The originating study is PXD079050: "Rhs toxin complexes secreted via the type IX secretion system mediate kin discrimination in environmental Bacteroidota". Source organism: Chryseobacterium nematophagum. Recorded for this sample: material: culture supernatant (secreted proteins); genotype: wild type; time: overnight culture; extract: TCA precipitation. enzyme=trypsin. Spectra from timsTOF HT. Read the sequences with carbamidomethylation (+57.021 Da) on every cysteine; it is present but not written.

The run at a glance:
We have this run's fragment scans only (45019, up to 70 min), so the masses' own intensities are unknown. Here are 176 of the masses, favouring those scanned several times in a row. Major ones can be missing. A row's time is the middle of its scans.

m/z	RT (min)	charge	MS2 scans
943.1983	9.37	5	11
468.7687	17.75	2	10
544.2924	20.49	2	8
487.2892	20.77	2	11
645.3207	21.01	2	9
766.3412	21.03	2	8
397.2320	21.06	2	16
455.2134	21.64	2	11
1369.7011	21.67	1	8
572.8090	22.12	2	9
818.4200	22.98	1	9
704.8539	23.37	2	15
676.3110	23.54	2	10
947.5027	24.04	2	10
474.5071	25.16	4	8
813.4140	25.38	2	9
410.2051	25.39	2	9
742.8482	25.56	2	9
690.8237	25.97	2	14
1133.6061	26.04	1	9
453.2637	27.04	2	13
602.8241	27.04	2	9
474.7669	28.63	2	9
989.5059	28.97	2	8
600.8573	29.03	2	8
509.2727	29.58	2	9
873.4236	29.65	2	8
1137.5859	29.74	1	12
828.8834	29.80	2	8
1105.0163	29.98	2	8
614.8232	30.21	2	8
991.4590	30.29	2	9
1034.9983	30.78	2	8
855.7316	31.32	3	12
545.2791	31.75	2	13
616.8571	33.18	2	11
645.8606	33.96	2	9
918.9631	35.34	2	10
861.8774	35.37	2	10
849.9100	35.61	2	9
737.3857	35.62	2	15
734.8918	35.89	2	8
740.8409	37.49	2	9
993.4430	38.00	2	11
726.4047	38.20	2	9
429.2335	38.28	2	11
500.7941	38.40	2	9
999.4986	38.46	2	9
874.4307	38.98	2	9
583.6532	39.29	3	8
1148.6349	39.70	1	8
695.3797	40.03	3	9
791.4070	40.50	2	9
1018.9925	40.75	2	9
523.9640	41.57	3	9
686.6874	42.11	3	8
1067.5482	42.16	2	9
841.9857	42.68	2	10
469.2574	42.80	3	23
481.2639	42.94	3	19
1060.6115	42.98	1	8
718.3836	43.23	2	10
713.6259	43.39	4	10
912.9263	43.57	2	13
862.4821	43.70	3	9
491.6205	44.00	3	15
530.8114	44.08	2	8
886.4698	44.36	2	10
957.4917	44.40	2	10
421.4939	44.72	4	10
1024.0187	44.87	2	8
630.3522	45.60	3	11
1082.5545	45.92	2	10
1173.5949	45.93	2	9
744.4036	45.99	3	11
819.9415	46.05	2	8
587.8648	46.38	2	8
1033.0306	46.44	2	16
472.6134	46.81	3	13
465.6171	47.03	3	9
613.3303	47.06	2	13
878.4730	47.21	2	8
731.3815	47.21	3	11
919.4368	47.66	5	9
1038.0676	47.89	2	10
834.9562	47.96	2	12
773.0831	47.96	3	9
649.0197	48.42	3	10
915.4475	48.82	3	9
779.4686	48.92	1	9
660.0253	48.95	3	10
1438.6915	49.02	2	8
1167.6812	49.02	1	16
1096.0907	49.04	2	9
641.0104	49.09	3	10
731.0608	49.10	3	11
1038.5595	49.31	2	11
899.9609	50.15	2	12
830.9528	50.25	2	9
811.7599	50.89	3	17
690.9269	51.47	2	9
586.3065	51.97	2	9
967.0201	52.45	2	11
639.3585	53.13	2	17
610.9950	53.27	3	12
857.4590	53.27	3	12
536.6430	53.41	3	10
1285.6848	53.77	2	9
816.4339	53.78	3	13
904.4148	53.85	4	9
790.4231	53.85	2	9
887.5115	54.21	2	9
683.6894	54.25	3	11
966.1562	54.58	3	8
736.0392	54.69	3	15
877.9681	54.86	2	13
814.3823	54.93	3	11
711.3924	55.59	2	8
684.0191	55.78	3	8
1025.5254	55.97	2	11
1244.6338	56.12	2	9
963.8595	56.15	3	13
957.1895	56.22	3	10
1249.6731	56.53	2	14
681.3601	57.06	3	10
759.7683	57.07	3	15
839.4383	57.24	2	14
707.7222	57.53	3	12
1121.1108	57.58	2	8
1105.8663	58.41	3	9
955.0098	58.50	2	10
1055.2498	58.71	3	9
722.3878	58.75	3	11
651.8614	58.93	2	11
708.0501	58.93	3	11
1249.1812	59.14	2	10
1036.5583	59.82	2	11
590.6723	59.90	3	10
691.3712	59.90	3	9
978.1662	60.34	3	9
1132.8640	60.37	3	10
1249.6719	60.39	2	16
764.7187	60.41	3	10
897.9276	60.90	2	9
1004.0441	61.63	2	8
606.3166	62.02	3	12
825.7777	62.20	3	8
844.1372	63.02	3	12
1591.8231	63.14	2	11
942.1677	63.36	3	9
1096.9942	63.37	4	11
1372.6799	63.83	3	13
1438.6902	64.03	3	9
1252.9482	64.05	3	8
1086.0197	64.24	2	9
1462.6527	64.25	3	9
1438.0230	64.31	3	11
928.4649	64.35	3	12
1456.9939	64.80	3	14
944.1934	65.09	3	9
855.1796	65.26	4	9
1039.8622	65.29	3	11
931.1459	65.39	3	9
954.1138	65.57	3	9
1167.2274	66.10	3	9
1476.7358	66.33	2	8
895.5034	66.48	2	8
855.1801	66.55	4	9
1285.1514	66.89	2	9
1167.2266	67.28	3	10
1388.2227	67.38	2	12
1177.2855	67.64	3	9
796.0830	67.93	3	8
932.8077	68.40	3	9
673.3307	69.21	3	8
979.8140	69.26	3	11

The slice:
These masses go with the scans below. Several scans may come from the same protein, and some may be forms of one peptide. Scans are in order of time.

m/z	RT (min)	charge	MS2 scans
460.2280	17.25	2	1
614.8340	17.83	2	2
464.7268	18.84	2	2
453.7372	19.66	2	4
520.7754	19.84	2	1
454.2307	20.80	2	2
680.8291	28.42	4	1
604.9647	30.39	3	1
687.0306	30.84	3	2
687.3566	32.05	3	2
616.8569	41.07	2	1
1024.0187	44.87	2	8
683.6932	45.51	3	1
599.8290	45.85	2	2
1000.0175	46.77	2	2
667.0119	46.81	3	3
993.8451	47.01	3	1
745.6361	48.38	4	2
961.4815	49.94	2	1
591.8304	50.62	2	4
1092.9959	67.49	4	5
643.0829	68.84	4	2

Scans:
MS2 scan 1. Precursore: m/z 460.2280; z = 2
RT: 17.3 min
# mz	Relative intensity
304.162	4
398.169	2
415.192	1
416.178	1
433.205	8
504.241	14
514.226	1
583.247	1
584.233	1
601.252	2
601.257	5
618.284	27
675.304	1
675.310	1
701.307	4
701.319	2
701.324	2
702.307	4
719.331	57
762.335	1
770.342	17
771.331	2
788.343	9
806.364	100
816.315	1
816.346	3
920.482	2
Peptide call: ISTNAEER - 0.99
Peak identities: 806.364 is y7; 719.331 is y6; 618.284 is y5; 504.241 is y4; 433.205 is y3; 601.257 is y5-NH3; 304.162 is y2; 702.307 is y6-NH3; 701.319 is y6-H2O; 416.178 is y3-NH3; 415.192 is y3-H2O

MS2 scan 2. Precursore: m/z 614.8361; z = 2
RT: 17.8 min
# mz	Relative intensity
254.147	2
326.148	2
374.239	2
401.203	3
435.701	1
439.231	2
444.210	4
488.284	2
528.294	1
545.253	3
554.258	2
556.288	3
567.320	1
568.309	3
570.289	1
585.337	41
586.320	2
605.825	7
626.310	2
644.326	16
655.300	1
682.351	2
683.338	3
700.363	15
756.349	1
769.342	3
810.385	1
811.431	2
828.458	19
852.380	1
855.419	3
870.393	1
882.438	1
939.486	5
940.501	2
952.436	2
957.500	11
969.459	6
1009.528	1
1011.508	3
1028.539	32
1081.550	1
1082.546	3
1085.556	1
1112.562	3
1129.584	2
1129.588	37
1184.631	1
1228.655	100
Peptide call: VTAEKDPNNLK - 0.99
Peak identities: 1228.655 is precursor; 585.337 is y5; 1028.539 is y9; 828.458 is y7; 644.326 is b6; 700.363 is y6; 957.500 is y8; 605.825 is precursor-H2O++; 969.459 is b9; 939.486 is y8-H2O; 444.210 is internal AEKD; 556.288 is y10-H2O++; 855.419 is b8; 1112.562 is y10-NH3; 1082.546 is b10; 568.309 is y5-NH3; 401.203 is b4; 683.338 is y6-NH3; 1011.508 is y9-NH3; 811.431 is y7-NH3; 626.310 is b6-H2O; 1129.584 is y10; 488.284 is y4; 682.351 is y6-H2O; 439.231 is internal PNNL; 374.239 is y3; 326.148 is internal PNN; 952.436 is b9-NH3; 254.147 is b3-H2O

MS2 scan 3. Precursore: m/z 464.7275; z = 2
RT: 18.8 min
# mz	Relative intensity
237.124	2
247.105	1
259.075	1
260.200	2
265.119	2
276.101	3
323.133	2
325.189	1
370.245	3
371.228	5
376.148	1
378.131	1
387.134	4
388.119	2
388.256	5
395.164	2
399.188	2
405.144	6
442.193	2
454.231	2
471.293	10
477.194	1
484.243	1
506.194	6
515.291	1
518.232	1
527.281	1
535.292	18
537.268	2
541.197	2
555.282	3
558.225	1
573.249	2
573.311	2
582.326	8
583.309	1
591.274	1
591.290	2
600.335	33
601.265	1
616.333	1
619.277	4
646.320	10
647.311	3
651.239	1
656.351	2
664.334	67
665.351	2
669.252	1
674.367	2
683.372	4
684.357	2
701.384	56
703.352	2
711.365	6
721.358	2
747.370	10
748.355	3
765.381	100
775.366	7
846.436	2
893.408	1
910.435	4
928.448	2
Peptide call: YTEM[Oxidation]QLK - 0.99
Peak identities: 765.381 is y6; 664.334 is y5; 701.384 is y6-CH4SO; 600.335 is y5-CH4SO; 535.292 is y4; 747.370 is y6-H2O; 646.320 is y5-H2O; 471.293 is y4-CH4SO; 506.194 is internal TEM[Oxidation]Q; 405.144 is internal EM[Oxidation]Q; 371.228 is y3-NH3; 388.256 is y3; 387.134 is internal EM[Oxidation]Q-H2O; 370.245 is y3-H2O; 276.101 is internal M[Oxidation]Q; 647.311 is y5-NH3; 748.355 is y6-NH3; 237.124 is a2; 541.197 is b4; 265.119 is b2; 928.448 is precursor; 260.200 is y2; 376.148 is b3-H2O; 378.131 is internal TEM[Oxidation]; 518.232 is internal EM[Oxidation]QL; 669.252 is b5; 651.239 is b5-H2O; 247.105 is b2-H2O

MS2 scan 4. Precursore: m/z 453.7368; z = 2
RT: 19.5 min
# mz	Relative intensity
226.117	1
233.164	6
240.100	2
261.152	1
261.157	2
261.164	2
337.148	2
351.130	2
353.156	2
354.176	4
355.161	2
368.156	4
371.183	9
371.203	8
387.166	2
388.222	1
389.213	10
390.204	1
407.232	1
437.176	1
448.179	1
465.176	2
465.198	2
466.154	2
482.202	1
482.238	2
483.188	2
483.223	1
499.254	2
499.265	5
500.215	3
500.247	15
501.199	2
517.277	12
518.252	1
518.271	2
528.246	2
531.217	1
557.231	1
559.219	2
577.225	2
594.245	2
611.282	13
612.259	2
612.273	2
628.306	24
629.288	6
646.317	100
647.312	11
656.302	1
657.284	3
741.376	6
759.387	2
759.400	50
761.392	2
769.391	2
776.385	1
Peptide call: FLEQQNK - 0.99
Peak identities: 646.317 is b5; 759.400 is y6; 628.306 is b5-H2O; 500.247 is b4-H2O; 517.277 is y4; 389.213 is y3; 371.203 is y6-H2O++; 233.164 is a2; 741.376 is y6-H2O; 629.288 is b5-NH3; 499.265 is y4-H2O; 499.254 is internal LEQQ; 261.157 is b2; 390.204 is b3; 518.252 is b4

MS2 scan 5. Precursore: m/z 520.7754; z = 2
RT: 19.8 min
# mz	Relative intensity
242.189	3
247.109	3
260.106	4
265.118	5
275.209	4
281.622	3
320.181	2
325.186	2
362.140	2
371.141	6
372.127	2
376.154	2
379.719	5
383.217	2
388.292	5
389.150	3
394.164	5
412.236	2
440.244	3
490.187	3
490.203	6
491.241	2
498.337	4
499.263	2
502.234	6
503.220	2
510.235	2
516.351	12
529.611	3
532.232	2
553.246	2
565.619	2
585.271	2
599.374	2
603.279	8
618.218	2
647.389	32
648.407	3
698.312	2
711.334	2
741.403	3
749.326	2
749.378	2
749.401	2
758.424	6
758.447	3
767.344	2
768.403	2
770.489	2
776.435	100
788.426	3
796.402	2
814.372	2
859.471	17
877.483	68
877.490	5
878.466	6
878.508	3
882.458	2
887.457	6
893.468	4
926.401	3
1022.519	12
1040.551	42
Against scan 3, the neutral mass is about 112.10 Da heavier. Shared peaks include that scan's b2. Shifted by that mass: that scan's y4 to 647.389 (y5 here), y5 to 776.435 (y6 here), y6 to 877.483 (y7 here).
Peptide call: YTEMQLKK - 0.99
Peak identities: 776.435 is y6; 877.483 is y7; 1040.551 is precursor; 647.389 is y5; 859.471 is y7-H2O; 516.351 is y4; 502.234 is internal EMQL; 758.424 is y6-H2O; 371.141 is internal EMQ-H2O; 265.118 is b2; 379.719 is y6-H2O++; 388.292 is y3; 394.164 is b3; 498.337 is y4-H2O; 275.209 is y2; 260.106 is internal MQ; 242.189 is internal LK; 389.150 is internal EMQ; 247.109 is b2-H2O; 362.140 is internal TEM; 376.154 is b3-H2O

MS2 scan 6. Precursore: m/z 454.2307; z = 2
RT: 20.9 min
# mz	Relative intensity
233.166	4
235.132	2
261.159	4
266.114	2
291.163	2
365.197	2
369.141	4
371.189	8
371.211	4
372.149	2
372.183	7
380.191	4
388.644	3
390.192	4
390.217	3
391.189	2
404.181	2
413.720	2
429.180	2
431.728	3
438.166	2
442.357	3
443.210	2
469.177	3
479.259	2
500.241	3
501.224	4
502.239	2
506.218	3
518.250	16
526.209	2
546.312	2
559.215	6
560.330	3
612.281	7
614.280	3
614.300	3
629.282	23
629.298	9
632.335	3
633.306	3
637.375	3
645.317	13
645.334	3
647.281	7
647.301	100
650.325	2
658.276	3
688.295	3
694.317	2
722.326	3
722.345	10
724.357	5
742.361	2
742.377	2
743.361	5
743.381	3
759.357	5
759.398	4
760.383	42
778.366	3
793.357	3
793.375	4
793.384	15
Relative to scan 4, this peptide measures about 0.99 Da heavier. Shared peaks include scan 4's b2. Shifted by that mass: that scan's y3 to 390.192, y6 to 760.383.
Peptide call: FLEQQN[Deamidated]K - 0.60; FLEQQ[Deamidated]NK - 0.35
Localization is not certain.
Peak identities (top candidate): 647.301 is y5; 760.383 is y6; 629.282 is y5-H2O; 518.250 is y4; 629.298 is b5-NH3; 371.189 is internal LEQ; 372.183 is y6-NH3++; 743.361 is y6-NH3; 501.224 is y4-NH3; 390.192 is y3; 261.159 is b2; 233.166 is a2; 500.241 is b4-H2O; 742.377 is y6-H2O; 372.149 is internal QQN[Deamidated]

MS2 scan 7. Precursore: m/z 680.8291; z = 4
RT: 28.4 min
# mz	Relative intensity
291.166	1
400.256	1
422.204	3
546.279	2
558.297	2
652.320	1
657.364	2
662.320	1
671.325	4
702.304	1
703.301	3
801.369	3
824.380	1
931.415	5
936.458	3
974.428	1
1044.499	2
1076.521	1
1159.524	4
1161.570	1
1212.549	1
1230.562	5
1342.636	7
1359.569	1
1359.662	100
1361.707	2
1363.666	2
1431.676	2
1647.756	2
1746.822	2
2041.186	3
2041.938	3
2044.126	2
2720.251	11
Peptide call: no peptide assigned

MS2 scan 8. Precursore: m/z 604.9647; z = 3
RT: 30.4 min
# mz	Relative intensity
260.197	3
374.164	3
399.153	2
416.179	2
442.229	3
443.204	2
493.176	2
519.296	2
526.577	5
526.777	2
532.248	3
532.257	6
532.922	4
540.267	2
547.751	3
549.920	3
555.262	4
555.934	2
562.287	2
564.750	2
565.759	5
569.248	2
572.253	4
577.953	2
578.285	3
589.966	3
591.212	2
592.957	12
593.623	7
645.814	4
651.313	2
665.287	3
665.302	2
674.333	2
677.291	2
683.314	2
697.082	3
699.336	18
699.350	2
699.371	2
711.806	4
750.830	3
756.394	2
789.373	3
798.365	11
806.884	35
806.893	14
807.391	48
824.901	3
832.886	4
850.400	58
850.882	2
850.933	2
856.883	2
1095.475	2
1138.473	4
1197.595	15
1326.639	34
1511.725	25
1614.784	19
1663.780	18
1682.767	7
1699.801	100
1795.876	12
Relative to scan 1, the neutral mass is about 893.43 Da heavier. Shifted by that mass: scan 1's y2 to 1197.595 (y9 here), y3 to 1326.639 (y10 here), y5 to 1511.725 (y12 here), y7 to 1699.801 (y14 here).
Peptide call: ISTNAEERYTEMQLK - 0.99
Peak identities: 1699.801 is y14; 850.400 is y14++; 807.391 is y13++ iso1; 806.884 is y13++; 1326.639 is y10; 1511.725 is y12; 699.336 is y11++; 1197.595 is y9; 798.365 is y13-NH3++; 1682.767 is y14-NH3; 260.197 is y2; 374.164 is internal STNA; 416.179 is internal TNAE; 519.296 is y4

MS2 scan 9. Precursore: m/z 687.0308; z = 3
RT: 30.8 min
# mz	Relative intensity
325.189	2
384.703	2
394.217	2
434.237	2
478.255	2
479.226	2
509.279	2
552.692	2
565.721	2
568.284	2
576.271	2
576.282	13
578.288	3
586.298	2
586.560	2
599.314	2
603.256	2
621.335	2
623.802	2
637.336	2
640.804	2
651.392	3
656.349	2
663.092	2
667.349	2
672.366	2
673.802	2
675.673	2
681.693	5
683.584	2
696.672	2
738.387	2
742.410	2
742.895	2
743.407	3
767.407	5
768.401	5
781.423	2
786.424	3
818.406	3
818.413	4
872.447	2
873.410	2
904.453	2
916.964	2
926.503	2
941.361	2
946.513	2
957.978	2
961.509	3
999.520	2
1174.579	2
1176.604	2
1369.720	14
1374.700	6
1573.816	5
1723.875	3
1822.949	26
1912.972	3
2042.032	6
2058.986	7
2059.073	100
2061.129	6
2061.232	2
Peptide call: HVVYSVTVNNKEIPNMSK - 0.99
Peak identities: 2059.073 is precursor; 1822.949 is y16; 576.282 is y5; 1374.700 is y12; 768.401 is b7-H2O; 1723.875 is y15; 1912.972 is b17; 818.406 is y7; 786.424 is b7; 961.509 is y17++; 637.336 is y11++; 946.513 is y8; 568.284 is b5-H2O; 621.335 is b11++; 742.410 is b13++; 384.703 is b7-H2O++; 434.237 is b8-H2O++; 904.453 is b16-H2O++; 586.298 is b5; 999.520 is b9; 1174.579 is y10; 325.189 is internal IPN; 667.349 is b6-H2O; 479.226 is y4

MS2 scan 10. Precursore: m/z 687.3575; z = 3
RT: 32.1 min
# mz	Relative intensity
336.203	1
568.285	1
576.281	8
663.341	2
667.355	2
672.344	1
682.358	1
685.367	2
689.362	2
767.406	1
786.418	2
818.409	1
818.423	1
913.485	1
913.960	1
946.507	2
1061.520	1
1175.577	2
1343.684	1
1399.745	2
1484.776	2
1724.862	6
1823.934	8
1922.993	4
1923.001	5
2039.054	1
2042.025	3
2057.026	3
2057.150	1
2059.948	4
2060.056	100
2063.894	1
Against scan 9, the neutral mass is about 0.98 Da heavier. The peaks in common include scan 9's b7, y5, y7 and y8. Shifted by that mass: scan 9's y10 to 1175.577, y15 to 1724.862, y16 to 1823.934.
Peptide call: HVVYSVTVNN[Deamidated]KEIPNMSK - 0.85; HVVYSVTVN[Deamidated]NKEIPNMSK - 0.10
Localization is not certain.
Peak identities (top candidate): 2060.056 is precursor; 576.281 is y5; 1823.934 is y16; 1724.862 is y15; 1922.993 is y17; 1484.776 is b13; 1175.577 is y10; 946.507 is y8; 786.418 is b7; 667.355 is b6-H2O; 689.362 is y6; 685.367 is b6; 913.960 is b16++; 1061.520 is y9; 818.409 is y7; 568.285 is b5-H2O; 336.203 is b3; 672.344 is y6-NH3

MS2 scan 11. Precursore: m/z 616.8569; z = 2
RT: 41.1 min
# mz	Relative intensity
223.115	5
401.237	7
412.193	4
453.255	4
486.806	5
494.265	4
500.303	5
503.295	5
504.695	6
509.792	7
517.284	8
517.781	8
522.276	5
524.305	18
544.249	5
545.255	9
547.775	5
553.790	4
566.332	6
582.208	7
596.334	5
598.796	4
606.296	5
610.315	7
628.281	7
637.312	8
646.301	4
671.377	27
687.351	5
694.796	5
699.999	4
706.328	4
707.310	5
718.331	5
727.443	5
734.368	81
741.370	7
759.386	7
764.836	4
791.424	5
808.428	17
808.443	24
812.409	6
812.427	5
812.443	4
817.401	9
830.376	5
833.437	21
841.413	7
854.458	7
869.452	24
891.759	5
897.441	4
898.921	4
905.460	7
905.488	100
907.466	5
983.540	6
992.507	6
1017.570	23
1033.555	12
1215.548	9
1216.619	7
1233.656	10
Peptide call: TILPHFYTLK - 0.99
Peak identities: 905.488 is y7; 671.377 is y5; 808.443 is y6; 524.305 is y4; 545.255 is internal PHFY; 759.386 is internal PHFYTL; 509.792 is y8++; 854.458 is b7-H2O; 566.332 is y9++; 646.301 is internal PHFYT; 453.255 is y7++

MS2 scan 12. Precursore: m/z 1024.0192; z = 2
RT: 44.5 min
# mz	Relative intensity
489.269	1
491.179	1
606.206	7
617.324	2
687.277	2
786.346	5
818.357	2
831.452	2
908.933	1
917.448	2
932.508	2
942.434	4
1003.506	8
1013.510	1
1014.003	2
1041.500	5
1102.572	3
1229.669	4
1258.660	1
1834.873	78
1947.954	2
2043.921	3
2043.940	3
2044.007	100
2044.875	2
Peptide call: unknown
Part of the spectrum fits: VIPYNDDPSITTIQDINK/2 at m/z 1023.52, with 489.269 is y4; 617.324 is y5; 831.452 is y7; 932.508 is y8; 1229.669 is y11

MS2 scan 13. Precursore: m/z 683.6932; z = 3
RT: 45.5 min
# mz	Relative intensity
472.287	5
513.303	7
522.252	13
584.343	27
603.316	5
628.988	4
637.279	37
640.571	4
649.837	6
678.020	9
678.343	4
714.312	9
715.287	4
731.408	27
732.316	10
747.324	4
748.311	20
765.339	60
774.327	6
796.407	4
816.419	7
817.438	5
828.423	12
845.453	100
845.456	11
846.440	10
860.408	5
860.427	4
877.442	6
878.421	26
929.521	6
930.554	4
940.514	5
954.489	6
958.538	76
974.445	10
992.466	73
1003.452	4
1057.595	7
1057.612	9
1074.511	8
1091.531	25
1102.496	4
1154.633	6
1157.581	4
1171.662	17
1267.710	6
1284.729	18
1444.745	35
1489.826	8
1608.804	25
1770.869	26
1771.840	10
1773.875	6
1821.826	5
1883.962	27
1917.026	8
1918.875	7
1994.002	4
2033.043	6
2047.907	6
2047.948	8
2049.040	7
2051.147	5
Peptide call: KGDVLAFNIVNIQDSSSNK - 0.99
Peak identities: 845.453 is b8; 958.538 is b9; 992.466 is y9; 765.339 is y7; 637.279 is y6; 584.343 is b6; 731.408 is b7; 878.421 is y8; 1091.531 is y10; 748.311 is y7-NH3; 1284.729 is b12; 522.252 is y5; 828.423 is b8-NH3; 974.445 is y9-H2O; 1057.612 is b10; 678.020 is precursor-NH3+++; 1074.511 is y10-NH3; 513.303 is b5; 816.419 is y15-H2O++; 1267.710 is b12-NH3; 1154.633 is b11-NH3; 860.408 is y8-H2O; 747.324 is y7-H2O

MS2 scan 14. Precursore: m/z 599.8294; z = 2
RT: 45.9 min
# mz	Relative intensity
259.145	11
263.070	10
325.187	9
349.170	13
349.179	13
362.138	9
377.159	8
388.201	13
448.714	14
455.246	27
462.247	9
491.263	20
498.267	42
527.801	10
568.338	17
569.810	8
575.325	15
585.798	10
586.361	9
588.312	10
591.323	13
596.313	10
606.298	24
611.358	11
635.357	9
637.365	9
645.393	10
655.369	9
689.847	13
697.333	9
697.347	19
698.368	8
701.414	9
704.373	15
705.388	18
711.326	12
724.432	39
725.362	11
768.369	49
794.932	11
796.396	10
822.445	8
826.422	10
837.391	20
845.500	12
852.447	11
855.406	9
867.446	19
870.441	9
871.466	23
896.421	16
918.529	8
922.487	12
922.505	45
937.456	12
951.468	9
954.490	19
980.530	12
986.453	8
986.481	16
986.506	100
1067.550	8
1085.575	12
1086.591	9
Peptide call: LVDM[Oxidation]LIHAASL - 0.99
Peak identities: 986.506 is y9; 922.505 is y9-CH4SO; 498.267 is y5; 724.432 is y7; 455.246 is b8++; 871.466 is y8; 591.323 is precursor-NH3++; 1085.575 is y10; 980.530 is b9; 611.358 is y6; 588.312 is b5; 362.138 is internal VDM[Oxidation]; 1067.550 is b10

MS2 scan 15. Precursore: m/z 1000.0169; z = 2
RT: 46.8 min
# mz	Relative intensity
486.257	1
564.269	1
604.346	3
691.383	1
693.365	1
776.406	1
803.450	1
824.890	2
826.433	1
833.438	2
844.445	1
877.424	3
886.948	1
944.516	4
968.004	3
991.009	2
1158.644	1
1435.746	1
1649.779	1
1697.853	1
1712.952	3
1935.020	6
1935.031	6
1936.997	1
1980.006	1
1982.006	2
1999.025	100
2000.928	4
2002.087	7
Peptide call: TSIFDKDAGIM[Oxidation]LSPNFVK - 0.90
Peak identities: 1999.025 is precursor; 877.424 is b16++; 604.346 is y5; 991.009 is precursor-H2O++; 1697.853 is y15; 1435.746 is y13; 564.269 is b5; 691.383 is y6

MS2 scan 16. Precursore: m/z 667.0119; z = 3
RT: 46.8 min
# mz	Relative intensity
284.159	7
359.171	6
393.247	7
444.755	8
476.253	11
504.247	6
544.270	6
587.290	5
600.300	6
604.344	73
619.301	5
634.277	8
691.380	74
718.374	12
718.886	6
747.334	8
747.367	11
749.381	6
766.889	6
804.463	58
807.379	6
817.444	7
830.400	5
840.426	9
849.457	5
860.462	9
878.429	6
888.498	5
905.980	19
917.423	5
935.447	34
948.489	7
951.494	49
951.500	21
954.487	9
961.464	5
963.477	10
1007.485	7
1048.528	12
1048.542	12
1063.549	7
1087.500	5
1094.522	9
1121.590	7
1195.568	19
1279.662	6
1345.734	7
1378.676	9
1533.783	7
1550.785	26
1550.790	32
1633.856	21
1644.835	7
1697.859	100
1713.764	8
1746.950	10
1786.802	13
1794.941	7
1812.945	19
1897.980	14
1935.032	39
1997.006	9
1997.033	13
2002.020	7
The same neutral mass as scan 15, in a different charge state and at about the same time. Recurring here: scan 15's y5, y6 and y15.
Peptide call: TSIFDKDAGIM[Oxidation]LSPNFVK - 0.99
Peak identities: 1697.859 is y15; 691.380 is y6; 604.344 is y5; 804.463 is y7; 951.494 is y8; 935.447 is b9; 1550.790 is y14; 1633.856 is y15-CH4SO; 1195.568 is b11; 905.980 is y16++; 1897.980 is y17; 1048.528 is b10; 718.374 is y13++; 476.253 is y8++; 1746.950 is y16-CH4SO; 1378.676 is b13-NH3; 840.426 is y15-H2O++; 1533.783 is y14-NH3; 393.247 is y3; 1121.590 is y10; 284.159 is b3-H2O; 766.889 is y14-H2O++; 359.171 is internal PNF; 807.379 is b7; 878.429 is b8; 917.423 is b9-H2O

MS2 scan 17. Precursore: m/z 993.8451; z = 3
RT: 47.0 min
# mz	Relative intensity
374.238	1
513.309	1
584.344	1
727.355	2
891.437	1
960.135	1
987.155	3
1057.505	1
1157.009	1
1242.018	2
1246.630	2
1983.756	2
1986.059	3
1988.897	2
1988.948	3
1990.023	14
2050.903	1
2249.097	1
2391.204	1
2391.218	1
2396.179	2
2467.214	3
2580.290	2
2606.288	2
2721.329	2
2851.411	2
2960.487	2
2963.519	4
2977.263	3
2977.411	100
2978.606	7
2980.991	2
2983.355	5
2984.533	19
Peptide call: KGDVLAFNIVNIQ[Deamidated]DSSSNKDMITNNLK - 0.25; KGDVLAFN[Deamidated]IVNIQDSSSNKDMITNNLK - 0.15; KGDVLAFNIVNIQDSSSN[Deamidated]KDMITNNLK - 0.15; KGDVLAFNIVN[Deamidated]IQDSSSNKDMITNNLK - 0.15; none of these - 0.30
Localization is not certain.
Peak identities (top candidate): 2467.214 is y22; 1246.630 is b23++; 2606.288 is b24; 2396.179 is y21; 2851.411 is y26; 2580.290 is y23; 584.344 is b6; 2391.204 is b22; 2249.097 is y20; 513.309 is b5; 374.238 is y3

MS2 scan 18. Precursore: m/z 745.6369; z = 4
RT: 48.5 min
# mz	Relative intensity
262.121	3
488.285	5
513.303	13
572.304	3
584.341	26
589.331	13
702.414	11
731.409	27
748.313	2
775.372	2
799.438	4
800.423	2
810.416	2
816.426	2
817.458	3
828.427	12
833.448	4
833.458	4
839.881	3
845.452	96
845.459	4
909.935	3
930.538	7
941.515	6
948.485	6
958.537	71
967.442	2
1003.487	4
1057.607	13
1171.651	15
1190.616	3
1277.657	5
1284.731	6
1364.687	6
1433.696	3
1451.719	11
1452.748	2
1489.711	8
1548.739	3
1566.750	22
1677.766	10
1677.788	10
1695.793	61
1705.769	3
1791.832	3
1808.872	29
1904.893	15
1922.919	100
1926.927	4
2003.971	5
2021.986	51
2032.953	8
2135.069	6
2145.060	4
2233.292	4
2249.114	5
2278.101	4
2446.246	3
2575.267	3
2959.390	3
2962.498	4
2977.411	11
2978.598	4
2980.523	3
Against scan 13, this peptide measures about 930.46 Da heavier. Recurring here: scan 13's b5, b6, b7, b8, b9, b10 and b12. Shifted by that mass: that scan's y7 to 1695.793 (y15 here), y8 to 1808.872 (y16 here), y9 to 1922.919 (y17 here), y10 to 2021.986 (y18 here).
Peptide call: KGDVLAFNIVNIQ[Deamidated]DSSSNKDMITNNLK - 0.80; KGDVLAFNIVNIQDSSSNKDMITNNLK via the M+1 peak - 0.15
Either deamidation, or the instrument picked a heavier isotope.
Peak identities (top candidate): 1922.919 is y17; 845.452 is b8; 958.537 is b9; 1695.793 is y15; 2021.986 is y18; 1808.872 is y16; 731.409 is b7; 584.341 is b6; 1566.750 is y14; 1171.651 is b11; 1904.893 is y17-H2O; 1057.607 is b10; 513.303 is b5; 589.331 is y5; 828.427 is b8-NH3; 1451.719 is y13; 702.414 is y6; 1677.766 is y15-H2O; 930.538 is a9; 2135.069 is y19; 1284.731 is b12; 948.485 is y8; 941.515 is b9-NH3; 1364.687 is y12; 488.285 is y4; 2249.114 is y20; 2003.971 is y18-H2O; 1277.657 is y11; 833.458 is y7; 2278.101 is b21; 817.458 is a8; 572.304 is y5-NH3; 839.881 is y15-NH3++; 1190.616 is y10; 1548.739 is y14-H2O; 262.121 is internal FN; 1433.696 is y13-H2O; 1791.832 is y16-NH3; 816.426 is y7-NH3

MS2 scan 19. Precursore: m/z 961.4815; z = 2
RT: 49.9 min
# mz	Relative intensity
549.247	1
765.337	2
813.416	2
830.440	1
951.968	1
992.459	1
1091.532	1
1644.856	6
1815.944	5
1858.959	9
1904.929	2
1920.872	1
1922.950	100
Peptide call: GDVLAFNIVNIQDSSSNK via the M+1 peak - 0.50; GDVLAFN[Deamidated]IVNIQDSSSNK - 0.05; none of these - 0.45
Either deamidation, or the instrument picked a heavier isotope.
Peak identities (top candidate): 813.416 is b8-NH3; 765.337 is y7; 992.459 is y9; 1091.532 is y10; 830.440 is b8; 951.968 is precursor-H2O++

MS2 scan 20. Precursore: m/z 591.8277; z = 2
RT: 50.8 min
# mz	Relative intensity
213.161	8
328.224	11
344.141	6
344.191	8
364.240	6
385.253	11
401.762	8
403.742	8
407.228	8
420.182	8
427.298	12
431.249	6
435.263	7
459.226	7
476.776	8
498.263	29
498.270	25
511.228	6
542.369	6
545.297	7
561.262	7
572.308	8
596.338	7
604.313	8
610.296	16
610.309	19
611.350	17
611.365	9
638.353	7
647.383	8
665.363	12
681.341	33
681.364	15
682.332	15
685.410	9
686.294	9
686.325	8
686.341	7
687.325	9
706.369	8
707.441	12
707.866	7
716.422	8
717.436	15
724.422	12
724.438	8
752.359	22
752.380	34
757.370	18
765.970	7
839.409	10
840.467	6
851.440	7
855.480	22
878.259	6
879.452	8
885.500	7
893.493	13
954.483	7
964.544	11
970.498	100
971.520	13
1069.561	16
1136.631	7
Compared with scan 14, the neutral mass is about 16.00 Da lighter. The peaks in common include that scan's y5, y6 and y7. Shifted by that mass: that scan's b5 to 572.308, b9 to 964.544, y8 to 855.480, y9 to 970.498, y10 to 1069.561.
Peptide call: LVDMLIHAASL - 0.99
Peak identities: 970.498 is y9; 498.270 is y5; 855.480 is y8; 611.350 is y6; 1069.561 is y10; 893.493 is b8; 964.544 is b9; 213.161 is b2; 724.438 is y7; 572.308 is b5; 459.226 is b4

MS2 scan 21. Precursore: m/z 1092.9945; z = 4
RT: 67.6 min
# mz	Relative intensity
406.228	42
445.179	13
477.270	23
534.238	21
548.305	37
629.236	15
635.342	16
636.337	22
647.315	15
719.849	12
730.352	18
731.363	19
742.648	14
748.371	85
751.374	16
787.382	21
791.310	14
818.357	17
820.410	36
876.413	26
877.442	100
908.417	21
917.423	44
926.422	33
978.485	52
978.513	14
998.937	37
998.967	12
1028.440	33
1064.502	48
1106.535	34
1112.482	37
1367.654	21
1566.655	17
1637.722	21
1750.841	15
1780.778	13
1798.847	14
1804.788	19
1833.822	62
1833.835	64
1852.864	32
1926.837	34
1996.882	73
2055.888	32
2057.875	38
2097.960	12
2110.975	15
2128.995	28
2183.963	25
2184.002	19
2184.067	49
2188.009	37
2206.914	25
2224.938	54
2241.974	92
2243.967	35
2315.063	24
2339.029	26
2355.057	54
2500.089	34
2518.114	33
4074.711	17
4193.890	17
Peptide call: not identified

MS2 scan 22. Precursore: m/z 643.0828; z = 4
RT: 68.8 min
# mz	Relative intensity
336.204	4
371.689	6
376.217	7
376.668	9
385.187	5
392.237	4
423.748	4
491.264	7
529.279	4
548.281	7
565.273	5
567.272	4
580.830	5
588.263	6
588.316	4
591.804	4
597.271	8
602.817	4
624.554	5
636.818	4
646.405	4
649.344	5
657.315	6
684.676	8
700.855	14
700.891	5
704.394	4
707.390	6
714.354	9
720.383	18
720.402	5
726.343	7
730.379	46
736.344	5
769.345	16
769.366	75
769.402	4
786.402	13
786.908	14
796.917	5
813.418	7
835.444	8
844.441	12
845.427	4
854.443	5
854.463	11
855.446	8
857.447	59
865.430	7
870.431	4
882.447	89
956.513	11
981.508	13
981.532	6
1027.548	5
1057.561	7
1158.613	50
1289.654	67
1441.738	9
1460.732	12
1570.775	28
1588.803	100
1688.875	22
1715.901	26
Peptide call: VVHDNFGIVEGLMTTVHATTATQK - 0.99
Peak identities: 1588.803 is y15; 882.447 is b8; 769.366 is b7; 1289.654 is y12; 857.447 is y8; 1158.613 is y11; 730.379 is y14++; 1570.775 is y15-H2O; 720.383 is y7; 786.908 is y15-NH3++ iso1; 981.508 is b9; 786.402 is y15-NH3++; 844.441 is y16++; 956.513 is y9; 1441.738 is y14-H2O; 376.668 is b7-NH3++; 835.444 is y16-H2O++; 865.430 is b8-NH3; 376.217 is y3; 491.264 is b9++; 1057.561 is y10; 385.187 is b7++; 649.344 is y6; 565.273 is b5; 336.204 is b3; 636.818 is y12-NH3++; 529.279 is y10++

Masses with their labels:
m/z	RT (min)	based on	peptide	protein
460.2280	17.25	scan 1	ISTNAEER	Uncharacterized protein (A0A3M7LA08)
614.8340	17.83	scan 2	VTAEKDPNNLK	gap
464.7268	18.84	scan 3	YTEM[Oxidation]QLK	Uncharacterized protein (A0A3M7LA08)
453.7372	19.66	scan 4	FLEQQNK	-
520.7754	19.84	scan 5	YTEMQLKK	Uncharacterized protein (A0A3M7LA08)
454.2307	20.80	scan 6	FLEQQN[Deamidated]K (site uncertain)	-
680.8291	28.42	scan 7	not assigned	-
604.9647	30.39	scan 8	ISTNAEERYTEMQLK	Uncharacterized protein (A0A3M7LA08)
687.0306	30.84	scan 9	HVVYSVTVNNKEIPNMSK	Uncharacterized protein (A0A3M7LA08)
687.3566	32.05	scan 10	HVVYSVTVNN[Deamidated]KEIPNMSK (site uncertain)	Uncharacterized protein (A0A3M7LA08)
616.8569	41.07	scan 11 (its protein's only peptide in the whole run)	TILPHFYTLK	3-hydroxyacyl-ACP dehydratase (A0A3M7LEU7) (rests on one peptide)
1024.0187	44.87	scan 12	not assigned	-
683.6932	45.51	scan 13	KGDVLAFNIVNIQDSSSNK	Uncharacterized protein (A0A3M7LA08)
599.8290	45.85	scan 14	LVDM[Oxidation]LIHAASL	gap
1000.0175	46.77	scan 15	TSIFDKDAGIM[Oxidation]LSPNFVK	gap
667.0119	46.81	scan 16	TSIFDKDAGIM[Oxidation]LSPNFVK	gap
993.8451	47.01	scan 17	KGDVLAFNIVNIQ[Deamidated]DSSSNKDMITNNLK (only a guess)	Uncharacterized protein (A0A3M7LA08), if the peptide is right
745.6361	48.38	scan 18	KGDVLAFNIVNIQ[Deamidated]DSSSNKDMITNNLK (uncertain)	Uncharacterized protein (A0A3M7LA08)
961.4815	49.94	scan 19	GDVLAFNIVNIQDSSSNK via the M+1 peak (uncertain)	Uncharacterized protein (A0A3M7LA08), if the peptide is right
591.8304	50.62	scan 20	LVDMLIHAASL	gap
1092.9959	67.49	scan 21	not assigned	-
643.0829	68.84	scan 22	VVHDNFGIVEGLMTTVHATTATQK	gap

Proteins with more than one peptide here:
- Scans 1, 3, 5, 8, 9, 10, 13 and 18: 7 peptides of Uncharacterized protein (D1632_15940, A0A3M7LA08). These scans cover residues 98-157 of its 161 residues. Scans 17 and 19 may belong here too.
- Scans 2, 14, 15, 16, 20 and 22: 4 peptides of Glyceraldehyde-3-phosphate dehydrogenase (gap, A0A3M7L5I1). These scans cover residues 75-85, 163-186, 292-309 and 324-334 of its 334 residues.